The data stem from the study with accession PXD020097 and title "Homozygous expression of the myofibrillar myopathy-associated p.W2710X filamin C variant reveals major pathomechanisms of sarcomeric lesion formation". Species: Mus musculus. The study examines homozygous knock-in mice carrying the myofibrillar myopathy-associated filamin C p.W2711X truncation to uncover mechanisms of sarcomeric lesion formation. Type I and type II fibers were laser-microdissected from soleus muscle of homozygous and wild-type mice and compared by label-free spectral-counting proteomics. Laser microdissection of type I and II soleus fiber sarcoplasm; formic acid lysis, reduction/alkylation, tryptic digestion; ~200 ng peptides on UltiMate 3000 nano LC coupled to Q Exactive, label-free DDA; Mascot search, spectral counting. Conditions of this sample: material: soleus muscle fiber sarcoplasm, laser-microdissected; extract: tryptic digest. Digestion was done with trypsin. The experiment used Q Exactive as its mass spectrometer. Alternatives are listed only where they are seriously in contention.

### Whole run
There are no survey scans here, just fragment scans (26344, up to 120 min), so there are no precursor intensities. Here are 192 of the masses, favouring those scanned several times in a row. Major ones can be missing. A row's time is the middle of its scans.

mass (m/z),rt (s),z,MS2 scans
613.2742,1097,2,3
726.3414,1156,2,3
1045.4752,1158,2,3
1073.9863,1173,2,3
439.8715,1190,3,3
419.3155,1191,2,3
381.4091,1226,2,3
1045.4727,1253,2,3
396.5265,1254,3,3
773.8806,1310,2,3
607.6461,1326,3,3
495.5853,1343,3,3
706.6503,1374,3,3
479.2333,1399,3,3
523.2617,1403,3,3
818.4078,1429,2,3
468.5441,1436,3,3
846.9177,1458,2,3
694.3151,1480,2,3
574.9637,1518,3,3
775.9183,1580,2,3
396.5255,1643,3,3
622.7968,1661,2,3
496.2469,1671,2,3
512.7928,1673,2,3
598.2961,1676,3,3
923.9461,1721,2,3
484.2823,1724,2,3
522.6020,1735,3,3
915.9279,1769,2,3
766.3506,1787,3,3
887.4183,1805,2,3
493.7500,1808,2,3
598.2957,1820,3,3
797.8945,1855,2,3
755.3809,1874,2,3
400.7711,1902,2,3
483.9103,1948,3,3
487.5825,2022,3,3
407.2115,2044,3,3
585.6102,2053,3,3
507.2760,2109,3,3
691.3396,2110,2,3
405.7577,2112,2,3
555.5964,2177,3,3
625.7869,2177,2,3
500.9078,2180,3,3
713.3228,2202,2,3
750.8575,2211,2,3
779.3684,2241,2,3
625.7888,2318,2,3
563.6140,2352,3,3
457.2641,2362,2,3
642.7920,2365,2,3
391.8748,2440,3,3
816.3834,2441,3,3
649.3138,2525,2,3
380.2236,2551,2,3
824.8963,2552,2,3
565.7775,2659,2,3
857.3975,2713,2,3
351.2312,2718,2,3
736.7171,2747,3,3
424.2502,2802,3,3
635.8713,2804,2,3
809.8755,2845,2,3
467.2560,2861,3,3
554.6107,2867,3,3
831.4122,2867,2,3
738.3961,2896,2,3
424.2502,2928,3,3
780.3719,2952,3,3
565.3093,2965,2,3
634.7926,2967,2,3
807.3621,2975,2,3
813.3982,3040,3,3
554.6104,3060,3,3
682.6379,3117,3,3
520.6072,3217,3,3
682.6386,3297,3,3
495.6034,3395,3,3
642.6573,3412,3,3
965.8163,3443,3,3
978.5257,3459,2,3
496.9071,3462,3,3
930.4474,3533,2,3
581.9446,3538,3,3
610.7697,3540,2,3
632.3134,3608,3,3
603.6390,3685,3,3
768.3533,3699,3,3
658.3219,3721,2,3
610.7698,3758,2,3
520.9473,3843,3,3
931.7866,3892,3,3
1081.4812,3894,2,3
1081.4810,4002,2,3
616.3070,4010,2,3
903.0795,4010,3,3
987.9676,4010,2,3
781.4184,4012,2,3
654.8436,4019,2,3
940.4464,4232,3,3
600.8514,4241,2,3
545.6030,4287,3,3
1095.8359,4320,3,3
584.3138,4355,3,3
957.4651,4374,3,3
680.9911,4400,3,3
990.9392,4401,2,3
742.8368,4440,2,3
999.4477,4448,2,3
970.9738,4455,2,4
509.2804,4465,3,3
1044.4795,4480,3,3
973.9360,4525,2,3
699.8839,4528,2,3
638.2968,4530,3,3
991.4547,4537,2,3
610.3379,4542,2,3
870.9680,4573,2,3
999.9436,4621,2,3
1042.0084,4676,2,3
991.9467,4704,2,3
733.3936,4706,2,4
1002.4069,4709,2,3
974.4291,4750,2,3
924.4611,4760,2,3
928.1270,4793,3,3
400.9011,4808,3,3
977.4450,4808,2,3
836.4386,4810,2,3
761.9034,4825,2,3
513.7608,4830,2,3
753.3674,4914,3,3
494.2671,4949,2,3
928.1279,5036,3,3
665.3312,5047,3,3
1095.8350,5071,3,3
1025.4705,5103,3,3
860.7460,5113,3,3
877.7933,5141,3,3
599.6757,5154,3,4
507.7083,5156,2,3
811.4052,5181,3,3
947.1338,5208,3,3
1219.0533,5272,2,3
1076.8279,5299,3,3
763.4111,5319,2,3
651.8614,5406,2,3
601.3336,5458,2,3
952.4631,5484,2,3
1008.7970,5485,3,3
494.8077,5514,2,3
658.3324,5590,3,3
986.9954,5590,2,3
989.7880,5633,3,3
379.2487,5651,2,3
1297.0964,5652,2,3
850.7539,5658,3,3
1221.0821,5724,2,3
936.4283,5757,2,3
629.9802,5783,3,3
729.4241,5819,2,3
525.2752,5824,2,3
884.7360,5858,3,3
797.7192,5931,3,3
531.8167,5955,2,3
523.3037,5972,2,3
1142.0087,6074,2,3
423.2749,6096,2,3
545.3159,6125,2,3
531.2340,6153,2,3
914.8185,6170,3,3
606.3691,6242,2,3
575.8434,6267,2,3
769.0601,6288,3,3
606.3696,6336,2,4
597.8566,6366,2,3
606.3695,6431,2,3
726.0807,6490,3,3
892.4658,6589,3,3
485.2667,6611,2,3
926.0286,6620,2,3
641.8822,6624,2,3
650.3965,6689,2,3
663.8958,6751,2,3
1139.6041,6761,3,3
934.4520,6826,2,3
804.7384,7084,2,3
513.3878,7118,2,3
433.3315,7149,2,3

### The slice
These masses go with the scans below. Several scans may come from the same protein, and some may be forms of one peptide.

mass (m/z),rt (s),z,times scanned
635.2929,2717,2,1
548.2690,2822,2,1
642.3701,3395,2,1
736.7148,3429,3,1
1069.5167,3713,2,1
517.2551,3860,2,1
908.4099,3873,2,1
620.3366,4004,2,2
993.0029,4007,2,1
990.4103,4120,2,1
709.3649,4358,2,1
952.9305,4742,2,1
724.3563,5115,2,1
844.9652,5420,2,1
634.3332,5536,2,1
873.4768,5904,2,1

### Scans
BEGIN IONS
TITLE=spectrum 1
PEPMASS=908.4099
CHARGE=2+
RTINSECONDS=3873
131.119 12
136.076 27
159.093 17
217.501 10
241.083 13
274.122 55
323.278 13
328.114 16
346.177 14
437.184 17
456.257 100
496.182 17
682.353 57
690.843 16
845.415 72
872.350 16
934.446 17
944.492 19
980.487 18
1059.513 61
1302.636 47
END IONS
Peak annotations: [(456.257, "y4"), (682.353, "y6 +PE"), (845.415, "y7 +Y"), (944.492, "y8 +V"), (1059.513, "y9 +D"), (1302.636, "y11 +DK"), (241.083, "b2 +(fo)-PD"), (328.114, "b3 +S"), (872.350, "b7"), (496.182, "b4-H2O"), (136.076, "Y immonium"), (159.093, "W immonium")]
Proposed sequence: (fo)-PDSWDKDVYPEPPSR (probable, 90%)
Source protein: NADH dehydrogenase [ubiquinone] 1 beta subcomplex subunit 10 (Ndufb10, Q9DCS9)

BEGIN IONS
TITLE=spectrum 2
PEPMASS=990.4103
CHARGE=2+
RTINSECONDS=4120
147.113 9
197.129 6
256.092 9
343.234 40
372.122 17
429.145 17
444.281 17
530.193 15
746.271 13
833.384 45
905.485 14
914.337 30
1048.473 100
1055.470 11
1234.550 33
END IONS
Peak annotations: [(147.113, "y1 +K"), (343.234, "y3 +PV"), (444.281, "y4 +T"), (833.384, "y7 +C(cam)ND"), (1048.473, "y9 +SQ"), (1234.550, "y10 +W"), (372.122, "b3 +C(pyrocam)EV"), (429.145, "b4 +G"), (530.193, "b5 +T"), (746.271, "b7 +DT"), (914.337, "b8-H2O"), (197.129, "internal-PV")]
Proposed sequence: C(pyrocam)EVGTDTWSQC(cam)NDTPVK (favoured, 70%) / something unlisted (outside chance, 30%)
Source protein: Myomesin-1 (Myom1, Q62234), if the peptide is right

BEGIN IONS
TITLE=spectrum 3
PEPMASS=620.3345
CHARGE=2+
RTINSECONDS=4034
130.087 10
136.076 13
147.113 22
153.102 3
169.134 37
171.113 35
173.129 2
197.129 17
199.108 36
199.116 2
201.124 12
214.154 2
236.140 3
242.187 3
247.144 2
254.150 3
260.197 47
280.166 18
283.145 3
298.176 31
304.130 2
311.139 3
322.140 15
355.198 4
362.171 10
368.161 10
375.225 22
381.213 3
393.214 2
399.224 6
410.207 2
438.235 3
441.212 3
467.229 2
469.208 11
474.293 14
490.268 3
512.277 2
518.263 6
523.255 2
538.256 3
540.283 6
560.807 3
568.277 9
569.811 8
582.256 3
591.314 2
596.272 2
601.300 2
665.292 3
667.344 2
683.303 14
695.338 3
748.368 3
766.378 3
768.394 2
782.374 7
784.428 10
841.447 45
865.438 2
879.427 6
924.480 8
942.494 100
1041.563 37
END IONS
Peak annotations: [(147.113, "y1 +K"), (260.197, "y2 +L"), (375.225, "y3 +D"), (474.293, "y4 +V"), (784.428, "y6 +YF"), (841.447, "y7 +G"), (942.494, "y8 +T"), (1041.563, "y9 +V"), (569.811, "y10^2+ +P"), (199.108, "b2 +TP"), (298.176, "b3 +V"), (399.224, "b4 +T"), (766.378, "b7 +GYF"), (130.087, "y1-NH3"), (242.187, "y2-H2O"), (924.480, "y8-H2O"), (512.277, "y9-H2O^2+"), (560.807, "y10-H2O^2+"), (280.166, "b3-H2O"), (381.213, "b4-H2O"), (438.235, "b5-H2O"), (601.300, "b6-H2O"), (748.368, "b7-H2O"), (171.113, "a2"), (169.134, "internal-PV-CO"), (173.129, "internal-VT-CO"), (197.129, "internal-PV"), (201.124, "internal-VT"), (247.144, "internal-FV"), (283.145, "internal-YF-CO"), (304.130, "internal-TGY-H2O"), (311.139, "internal-YF"), (322.140, "internal-TGY"), (355.198, "internal-PVTG"), (362.171, "internal-FVD"), (368.161, "internal-GYF"), (410.207, "internal-YFV"), (467.229, "internal-GYFV"), (469.208, "internal-TGYF"), (518.263, "internal-PVTGY"), (136.076, "Y immonium")]
Proposed sequence: TPVTGYFVDLK (secure, 99%)
Source protein: Myomesin-1 (Myom1, Q62234)

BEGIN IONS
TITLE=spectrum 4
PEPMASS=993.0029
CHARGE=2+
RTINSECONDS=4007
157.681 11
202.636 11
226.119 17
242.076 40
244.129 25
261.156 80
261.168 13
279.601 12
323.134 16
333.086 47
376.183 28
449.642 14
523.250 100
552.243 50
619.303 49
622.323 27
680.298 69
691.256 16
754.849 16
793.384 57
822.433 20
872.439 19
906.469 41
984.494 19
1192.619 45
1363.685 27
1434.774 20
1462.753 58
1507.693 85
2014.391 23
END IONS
Peak annotations: [(261.156, "y2 +NK"), (376.183, "y3 +D"), (523.250, "y4 +F"), (622.323, "y5 +V"), (822.433, "y7 +SL"), (1192.619, "y10 +LQE"), (552.243, "b5"), (680.298, "b6 +Q"), (793.384, "b7 +L"), (906.469, "b8 +L"), (1363.685, "b12"), (1462.753, "b13 +V"), (244.129, "y2-NH3"), (984.494, "p-NH3^2+")]
Proposed sequence: LEGDHQLLQESLVFDNK (secure, 99%)
Source protein: Alpha-actinin-3 (Actn3, O88990)

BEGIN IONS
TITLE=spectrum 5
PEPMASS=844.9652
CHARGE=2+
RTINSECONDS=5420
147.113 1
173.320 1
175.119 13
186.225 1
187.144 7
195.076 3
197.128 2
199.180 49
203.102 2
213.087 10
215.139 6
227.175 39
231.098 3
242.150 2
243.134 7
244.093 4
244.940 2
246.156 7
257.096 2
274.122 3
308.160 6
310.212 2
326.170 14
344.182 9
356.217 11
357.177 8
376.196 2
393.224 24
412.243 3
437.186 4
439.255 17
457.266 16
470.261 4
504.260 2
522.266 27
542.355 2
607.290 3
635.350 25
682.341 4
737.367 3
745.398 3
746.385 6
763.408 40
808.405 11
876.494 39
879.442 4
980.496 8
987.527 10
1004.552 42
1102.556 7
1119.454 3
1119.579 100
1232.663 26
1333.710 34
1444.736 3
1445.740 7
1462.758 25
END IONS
Peak annotations: [(175.119, "y1 +R"), (246.156, "y2 +A"), (393.224, "y3 +F"), (522.266, "y4 +E"), (635.350, "y5 +L"), (763.408, "y6 +Q"), (876.494, "y7 +L"), (1004.552, "y8 +Q"), (1119.579, "y9 +D"), (1232.663, "y10 +I"), (1333.710, "y11 +T"), (1462.758, "y12 +E"), (227.175, "b2 +LL"), (356.217, "b3 +E"), (457.266, "b4 +T"), (376.196, "y3-NH3"), (504.260, "y4-H2O"), (745.398, "y6-H2O"), (746.385, "y6-NH3"), (987.527, "y8-NH3"), (1102.556, "y9-NH3"), (1444.736, "y12-H2O"), (439.255, "b4-H2O"), (199.180, "a2"), (187.144, "internal-TI-CO"), (197.128, "internal-TI-H2O"), (203.102, "internal-ET-CO"), (213.087, "internal-ET-H2O"), (215.139, "internal-TI"), (231.098, "internal-ET"), (242.150, "internal-QL"), (243.134, "internal-LE"), (244.093, "internal-DQ"), (326.170, "internal-LET-H2O"), (344.182, "internal-LET"), (357.177, "internal-IDQ"), (470.261, "internal-IDQL")]
Proposed sequence: LLETIDQLQLEFAR (secure, 99%)
Source protein: Alpha-actinin-3 (Actn3, O88990)

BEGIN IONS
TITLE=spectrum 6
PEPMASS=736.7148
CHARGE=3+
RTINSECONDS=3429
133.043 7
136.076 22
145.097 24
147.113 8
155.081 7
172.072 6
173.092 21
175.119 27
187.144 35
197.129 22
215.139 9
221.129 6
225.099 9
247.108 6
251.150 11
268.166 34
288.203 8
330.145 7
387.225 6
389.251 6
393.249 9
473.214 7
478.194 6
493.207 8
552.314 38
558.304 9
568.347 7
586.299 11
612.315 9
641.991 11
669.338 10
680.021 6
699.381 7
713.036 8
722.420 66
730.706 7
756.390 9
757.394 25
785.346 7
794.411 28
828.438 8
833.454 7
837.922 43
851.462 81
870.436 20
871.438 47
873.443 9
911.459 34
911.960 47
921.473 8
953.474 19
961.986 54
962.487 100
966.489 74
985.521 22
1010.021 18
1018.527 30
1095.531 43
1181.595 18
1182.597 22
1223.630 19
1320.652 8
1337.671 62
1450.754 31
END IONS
Peak annotations: [(175.119, "y1 +R"), (288.203, "y2 +I"), (389.251, "y3 +T"), (552.314, "y4 +Y"), (722.420, "y6 +GL"), (851.462, "y7 +E"), (966.489, "y8 +D"), (1095.531, "y9 +E"), (1223.630, "y10 +K"), (612.315, "y10^2+"), (1337.671, "y11 +N"), (669.338, "y11^2+"), (1450.754, "y12 +L"), (794.411, "y13^2+ +H"), (837.922, "y14^2+ +S"), (911.459, "y15^2+ +F"), (961.986, "y16^2+ +T"), (1018.527, "y17^2+ +L"), (713.036, "y18^3+ +T"), (173.092, "b2 +AT"), (387.225, "b4 +LT"), (833.454, "y7-H2O"), (1320.652, "y11-NH3"), (953.474, "y16-NH3^2+"), (1010.021, "y17-NH3^2+"), (155.081, "b2-H2O"), (268.166, "b3-H2O"), (145.097, "a2"), (730.706, "p-H2O^3+"), (187.144, "internal-TL-CO"), (197.129, "internal-TL-H2O"), (215.139, "internal-TL"), (225.099, "internal-SH"), (251.150, "internal-HL"), (473.214, "internal-TFSH"), (136.076, "Y immonium"), (911.960, "y15^2+ 13C"), (962.487, "y16^2+ 13C")]
Proposed sequence: ATLTFSHLNKEDEGLYTIR (secure, 99%)
Source protein: Myomesin-1 (Myom1, Q62234)

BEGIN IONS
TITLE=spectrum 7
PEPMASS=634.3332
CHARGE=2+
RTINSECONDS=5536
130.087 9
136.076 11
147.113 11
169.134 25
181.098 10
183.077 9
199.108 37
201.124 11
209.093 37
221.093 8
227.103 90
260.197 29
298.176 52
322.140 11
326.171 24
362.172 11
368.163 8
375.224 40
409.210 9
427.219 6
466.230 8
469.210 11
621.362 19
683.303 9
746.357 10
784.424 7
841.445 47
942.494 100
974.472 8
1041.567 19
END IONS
Against scan 3, the neutral mass is about 28.00 Da heavier. The peaks in common include that scan's y1, y2, y3, y6, y7, y8 and y9. Shifted by that mass: that scan's b2 to 227.103, b3 to 326.171, b4 to 427.219.
Peak annotations: [(147.113, "y1 +K"), (260.197, "y2 +L"), (375.224, "y3 +D"), (621.362, "y5 +FV"), (784.424, "y6 +Y"), (841.445, "y7 +G"), (942.494, "y8 +T"), (1041.567, "y9 +V"), (227.103, "b2 +(fo)-TP"), (326.171, "b3 +V"), (427.219, "b4 +T"), (130.087, "y1-NH3"), (209.093, "b2-H2O"), (409.210, "b4-H2O"), (466.230, "b5-H2O"), (199.108, "a2"), (298.176, "a3"), (201.124, "internal-VT"), (221.093, "internal-GY"), (322.140, "internal-TGY"), (362.172, "internal-FVD"), (368.163, "internal-GYF"), (469.210, "internal-TGYF"), (136.076, "Y immonium")]
Proposed sequence: (fo)-TPVTGYFVDLK (probable, 90%)
Source protein: Myomesin-1 (Myom1, Q62234)

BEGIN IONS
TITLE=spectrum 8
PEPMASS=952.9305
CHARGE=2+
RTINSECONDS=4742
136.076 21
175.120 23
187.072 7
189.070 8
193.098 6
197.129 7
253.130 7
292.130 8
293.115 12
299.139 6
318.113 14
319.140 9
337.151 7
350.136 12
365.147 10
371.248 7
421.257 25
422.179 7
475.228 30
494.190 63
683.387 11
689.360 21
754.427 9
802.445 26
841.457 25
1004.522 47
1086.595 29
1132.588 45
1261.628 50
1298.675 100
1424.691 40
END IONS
Peak annotations: [(175.120, "y1 +R"), (421.257, "y3 +FV"), (683.387, "y5 +YV"), (754.427, "y6 +A"), (841.457, "y7 +S"), (1004.522, "y8 +Y"), (1132.588, "y9 +Q"), (1261.628, "y10 +E"), (1424.691, "y11 +Y"), (189.070, "b2 +MG"), (318.113, "b3 +E"), (187.072, "internal-GE"), (292.130, "internal-QY"), (293.115, "internal-EY"), (350.136, "internal-GEY"), (136.076, "Y immonium")]
Proposed sequence: MGEYYEQYSAYVFVR (secure, 99%)
Source protein: Myomesin-1 (Myom1, Q62234)

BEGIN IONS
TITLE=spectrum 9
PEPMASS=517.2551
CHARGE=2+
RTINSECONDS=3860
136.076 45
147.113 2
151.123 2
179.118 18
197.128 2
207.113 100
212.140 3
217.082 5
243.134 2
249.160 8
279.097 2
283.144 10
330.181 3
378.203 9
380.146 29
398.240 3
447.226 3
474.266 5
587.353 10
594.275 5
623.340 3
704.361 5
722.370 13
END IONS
Peak annotations: -
Proposed sequence: no reliable match

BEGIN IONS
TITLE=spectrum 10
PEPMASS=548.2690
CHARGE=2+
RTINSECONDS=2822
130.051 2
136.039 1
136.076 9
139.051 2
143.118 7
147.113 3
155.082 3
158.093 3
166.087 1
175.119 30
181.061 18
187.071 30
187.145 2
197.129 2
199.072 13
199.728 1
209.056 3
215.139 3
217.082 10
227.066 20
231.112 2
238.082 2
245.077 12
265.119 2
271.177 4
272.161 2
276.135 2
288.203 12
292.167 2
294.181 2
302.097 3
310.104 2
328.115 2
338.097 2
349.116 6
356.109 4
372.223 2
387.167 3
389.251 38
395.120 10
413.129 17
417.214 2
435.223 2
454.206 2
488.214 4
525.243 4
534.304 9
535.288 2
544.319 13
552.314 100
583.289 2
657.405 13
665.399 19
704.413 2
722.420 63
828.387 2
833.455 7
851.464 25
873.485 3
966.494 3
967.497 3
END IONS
Against scan 6, the neutral mass is about 1112.60 Da lighter. Shared peaks include that scan's y1, y2, y3, y4, y6, y7 and y8.
Peak annotations: [(175.119, "y1 +R"), (288.203, "y2 +I"), (389.251, "y3 +T"), (552.314, "y4 +Y"), (665.399, "y5 +L"), (722.420, "y6 +G"), (851.464, "y7 +E"), (966.494, "y8 +D"), (245.077, "b2 +ED"), (158.093, "y1-NH3"), (271.177, "y2-NH3"), (372.223, "y3-NH3"), (534.304, "y4-H2O"), (535.288, "y4-NH3"), (704.413, "y6-H2O"), (833.455, "y7-H2O"), (227.066, "b2-H2O"), (356.109, "b3-H2O"), (413.129, "b4-H2O"), (217.082, "a2"), (187.071, "internal-EG"), (187.145, "internal-TI-CO"), (197.129, "internal-TI-H2O"), (215.139, "internal-TI"), (265.119, "internal-YT"), (302.097, "internal-DEG"), (435.223, "internal-GLYT"), (136.076, "Y immonium"), (967.497, "y8 13C")]
Proposed sequence: EDEGLYTIR (secure, 99%)
Source protein: Myomesin-1 (Myom1, Q62234)

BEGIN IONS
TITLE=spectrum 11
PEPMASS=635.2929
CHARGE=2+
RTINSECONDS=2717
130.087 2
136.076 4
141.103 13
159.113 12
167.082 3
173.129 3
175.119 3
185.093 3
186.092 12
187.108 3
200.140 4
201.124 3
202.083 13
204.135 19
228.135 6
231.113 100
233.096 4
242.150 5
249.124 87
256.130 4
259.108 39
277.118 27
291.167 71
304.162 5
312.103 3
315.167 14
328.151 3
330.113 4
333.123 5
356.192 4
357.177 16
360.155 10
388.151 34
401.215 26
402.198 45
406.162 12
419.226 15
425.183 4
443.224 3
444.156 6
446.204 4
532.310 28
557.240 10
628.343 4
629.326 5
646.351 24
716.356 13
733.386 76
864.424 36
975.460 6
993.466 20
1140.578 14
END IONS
Peak annotations: [(175.119, "y1 +R"), (646.351, "y5"), (733.386, "y6 +S"), (864.424, "y7 +M"), (993.466, "y8 +E"), (277.118, "b2 +EF"), (406.162, "b3 +E"), (628.343, "y5-H2O"), (629.326, "y5-NH3"), (315.167, "y5-NH3^2+"), (716.356, "y6-NH3"), (975.460, "y8-H2O"), (259.108, "b2-H2O"), (388.151, "b3-H2O"), (249.124, "a2"), (242.150, "internal-QL")]
Proposed sequence: EFEMSQLQ(deam)TR (probable, 85%) / EFEMSQ(deam)LQTR (outside chance, 10%)
Source protein: Myosin, heavy polypeptide 13, skeletal muscle (Myh13, B1AR69)

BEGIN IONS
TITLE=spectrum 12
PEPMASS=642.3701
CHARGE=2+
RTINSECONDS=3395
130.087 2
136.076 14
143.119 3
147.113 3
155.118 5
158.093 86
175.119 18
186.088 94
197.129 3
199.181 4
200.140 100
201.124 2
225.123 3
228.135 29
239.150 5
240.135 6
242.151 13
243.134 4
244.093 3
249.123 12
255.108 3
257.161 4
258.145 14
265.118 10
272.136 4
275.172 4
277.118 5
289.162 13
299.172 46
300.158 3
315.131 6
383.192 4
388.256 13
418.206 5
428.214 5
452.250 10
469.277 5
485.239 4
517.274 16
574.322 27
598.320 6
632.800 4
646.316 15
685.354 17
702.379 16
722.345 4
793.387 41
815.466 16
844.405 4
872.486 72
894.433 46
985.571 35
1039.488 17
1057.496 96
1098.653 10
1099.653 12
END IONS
Peak annotations: [(147.113, "y1 +K"), (275.172, "y2 +Q"), (388.256, "y3 +I"), (574.322, "y5 +GE"), (702.379, "y6 +Q"), (815.466, "y7 +I"), (872.486, "y8 +G"), (985.571, "y9 +L"), (1098.653, "y10 +I"), (186.088, "b2 +(cam)-GA"), (299.172, "b3 +I"), (469.277, "b5 +LG"), (130.087, "y1-NH3"), (257.161, "y2-H2O"), (258.145, "y2-NH3"), (685.354, "y6-NH3"), (158.093, "a2"), (225.123, "internal-EI-H2O"), (242.151, "internal-IQ"), (243.134, "internal-EI"), (300.158, "internal-GEI"), (315.131, "internal-QGE"), (428.214, "internal-IQGE"), (1099.653, "y10 13C")]
Proposed sequence: (cam)-GAILGIQGEIQK (favoured, 65%) / something unlisted (outside chance, 35%)
Source protein: Alpha-actinin-3 (Actn3, O88990), if the peptide is right

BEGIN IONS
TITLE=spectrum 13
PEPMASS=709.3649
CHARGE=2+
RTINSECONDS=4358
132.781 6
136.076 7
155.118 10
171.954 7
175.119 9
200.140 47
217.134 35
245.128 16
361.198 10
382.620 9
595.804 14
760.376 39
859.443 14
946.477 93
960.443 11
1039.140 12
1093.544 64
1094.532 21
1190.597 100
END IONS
Peak annotations: [(175.119, "y1 +R"), (361.198, "y2 +W"), (760.376, "y5 +ENK(fo)"), (859.443, "y6 +V"), (946.477, "y7 +S"), (1093.544, "y8 +F"), (1190.597, "y9 +P"), (595.804, "y9^2+"), (200.140, "a2"), (217.134, "internal-PF-CO"), (245.128, "internal-PF")]
Proposed sequence: NLPFSVENK(fo)WR (probable, 85%) / something unlisted (outside chance, 15%)
Source protein: Cytochrome c oxidase subunit 7C, mitochondrial (Cox7c, P17665)

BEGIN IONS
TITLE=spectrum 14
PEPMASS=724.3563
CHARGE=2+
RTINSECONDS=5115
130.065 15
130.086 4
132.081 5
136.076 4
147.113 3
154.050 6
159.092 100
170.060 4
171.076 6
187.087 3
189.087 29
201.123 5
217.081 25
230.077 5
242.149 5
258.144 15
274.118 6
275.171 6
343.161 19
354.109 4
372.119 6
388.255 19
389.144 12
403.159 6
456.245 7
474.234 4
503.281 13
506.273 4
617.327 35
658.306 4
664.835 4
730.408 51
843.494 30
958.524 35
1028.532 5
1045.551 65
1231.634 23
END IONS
Peak annotations: [(147.113, "y1 +K"), (275.171, "y2 +Q"), (388.255, "y3 +L"), (503.281, "y4 +D"), (617.327, "y5 +N"), (730.408, "y6 +L"), (843.494, "y7 +L"), (958.524, "y8 +D"), (1045.551, "y9 +S"), (1231.634, "y10 +W"), (217.081, "b2 +SE"), (403.159, "b3 +W"), (130.086, "y1-NH3"), (258.144, "y2-NH3"), (1028.532, "y9-NH3"), (189.087, "a2"), (230.077, "internal-ND"), (242.149, "internal-LQ"), (274.118, "internal-WS"), (343.161, "internal-LND"), (389.144, "internal-WSD"), (456.245, "internal-DLLN"), (159.092, "W immonium")]
Proposed sequence: SEWSDLLNDLQK (secure, 99%)
Source protein: ATP-dependent 6-phosphofructokinase, muscle type (Pfkm, P47857)

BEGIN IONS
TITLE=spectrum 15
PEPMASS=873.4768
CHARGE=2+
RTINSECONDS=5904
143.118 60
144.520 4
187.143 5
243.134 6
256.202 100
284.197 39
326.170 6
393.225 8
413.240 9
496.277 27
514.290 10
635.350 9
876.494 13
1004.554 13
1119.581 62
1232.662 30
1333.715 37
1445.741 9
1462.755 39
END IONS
Relative to scan 5, the neutral mass is about 57.02 Da heavier. The peaks in common include scan 5's y3, y5, y7, y8, y9, y10, y11 and y12. Moved by the same mass: scan 5's b2 to 284.197, b3 to 413.240, b4 to 514.290.
Peak annotations: [(393.225, "y3 +FAR"), (635.350, "y5 +LE"), (876.494, "y7 +LQ"), (1004.554, "y8 +Q"), (1119.581, "y9 +D"), (1232.662, "y10 +I"), (1333.715, "y11 +T"), (1462.755, "y12 +E"), (284.197, "b2 +(cam)-LL"), (413.240, "b3 +E"), (514.290, "b4 +T"), (1445.741, "y12-NH3"), (496.277, "b4-H2O"), (143.118, "a1"), (256.202, "a2"), (243.134, "internal-LE")]
Proposed sequence: (cam)-LLETIDQLQLEFAR (uncertain, 55%) / something unlisted (uncertain, 45%)
Source protein: Alpha-actinin-3 (Actn3, O88990), if the peptide is right

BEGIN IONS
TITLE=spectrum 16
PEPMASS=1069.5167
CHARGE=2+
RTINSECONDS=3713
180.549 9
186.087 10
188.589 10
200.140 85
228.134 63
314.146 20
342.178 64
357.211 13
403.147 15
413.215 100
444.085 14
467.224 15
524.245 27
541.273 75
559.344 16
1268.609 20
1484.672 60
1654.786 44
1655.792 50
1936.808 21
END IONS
Peak annotations: [(559.344, "y5"), (1268.609, "y11"), (1484.672, "y13 +SE"), (1654.786, "y15 +GL"), (228.134, "b2 +(cam)-AV"), (342.178, "b3 +N"), (413.215, "b4 +A"), (541.273, "b6 +AG"), (357.211, "y3-H2O"), (467.224, "b5-NH3"), (524.245, "b6-NH3"), (200.140, "a2"), (186.087, "internal-NA"), (314.146, "internal-NAAG"), (403.147, "internal-DSEA"), (1655.792, "y15 13C")]
Proposed sequence: (cam)-AVNAAGLSEYSQDSEAIEVK (outside chance, 30%) / something unlisted (favoured, 70%)
Source protein: Myomesin-1 (Myom1, Q62234), if the peptide is right

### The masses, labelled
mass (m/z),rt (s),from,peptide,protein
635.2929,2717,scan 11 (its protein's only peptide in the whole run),EFEMSQLQ(deam)TR (site uncertain),Myh13 (rests on one peptide)
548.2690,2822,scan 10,EDEGLYTIR,Myom1
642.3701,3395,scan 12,(cam)-GAILGIQGEIQK (uncertain),"Actn3, if the peptide is right"
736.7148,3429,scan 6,ATLTFSHLNKEDEGLYTIR,Myom1
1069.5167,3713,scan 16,(cam)-AVNAAGLSEYSQDSEAIEVK (only a guess),"Myom1, if the peptide is right"
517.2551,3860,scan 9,unknown,-
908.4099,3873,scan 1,(fo)-PDSWDKDVYPEPPSR,Ndufb10
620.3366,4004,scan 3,TPVTGYFVDLK,Myom1
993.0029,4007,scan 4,LEGDHQLLQESLVFDNK,Actn3
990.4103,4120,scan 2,C(pyrocam)EVGTDTWSQC(cam)NDTPVK (uncertain),"Myom1, if the peptide is right"
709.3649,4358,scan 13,NLPFSVENK(fo)WR,Cox7c
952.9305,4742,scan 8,MGEYYEQYSAYVFVR,Myom1
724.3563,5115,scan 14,SEWSDLLNDLQK,Pfkm
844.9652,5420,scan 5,LLETIDQLQLEFAR,Actn3
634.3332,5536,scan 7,(fo)-TPVTGYFVDLK,Myom1
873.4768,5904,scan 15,(cam)-LLETIDQLQLEFAR (uncertain),"Actn3, if the peptide is right"

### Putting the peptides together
- Scans 3, 6, 7, 8 and 10: 4 peptides of Myomesin-1 (Myom1, Q62234). These scans cover residues 445-463, 466-480 and 1050-1060 of its 1667 residues. Scans 2 and 16 may belong here too.
- Scans 4 and 5: 2 peptides of Alpha-actinin-3 (Actn3, O88990). These scans cover residues 516-529 and 701-717 of its 900 residues. Scans 12 and 15 may belong here too.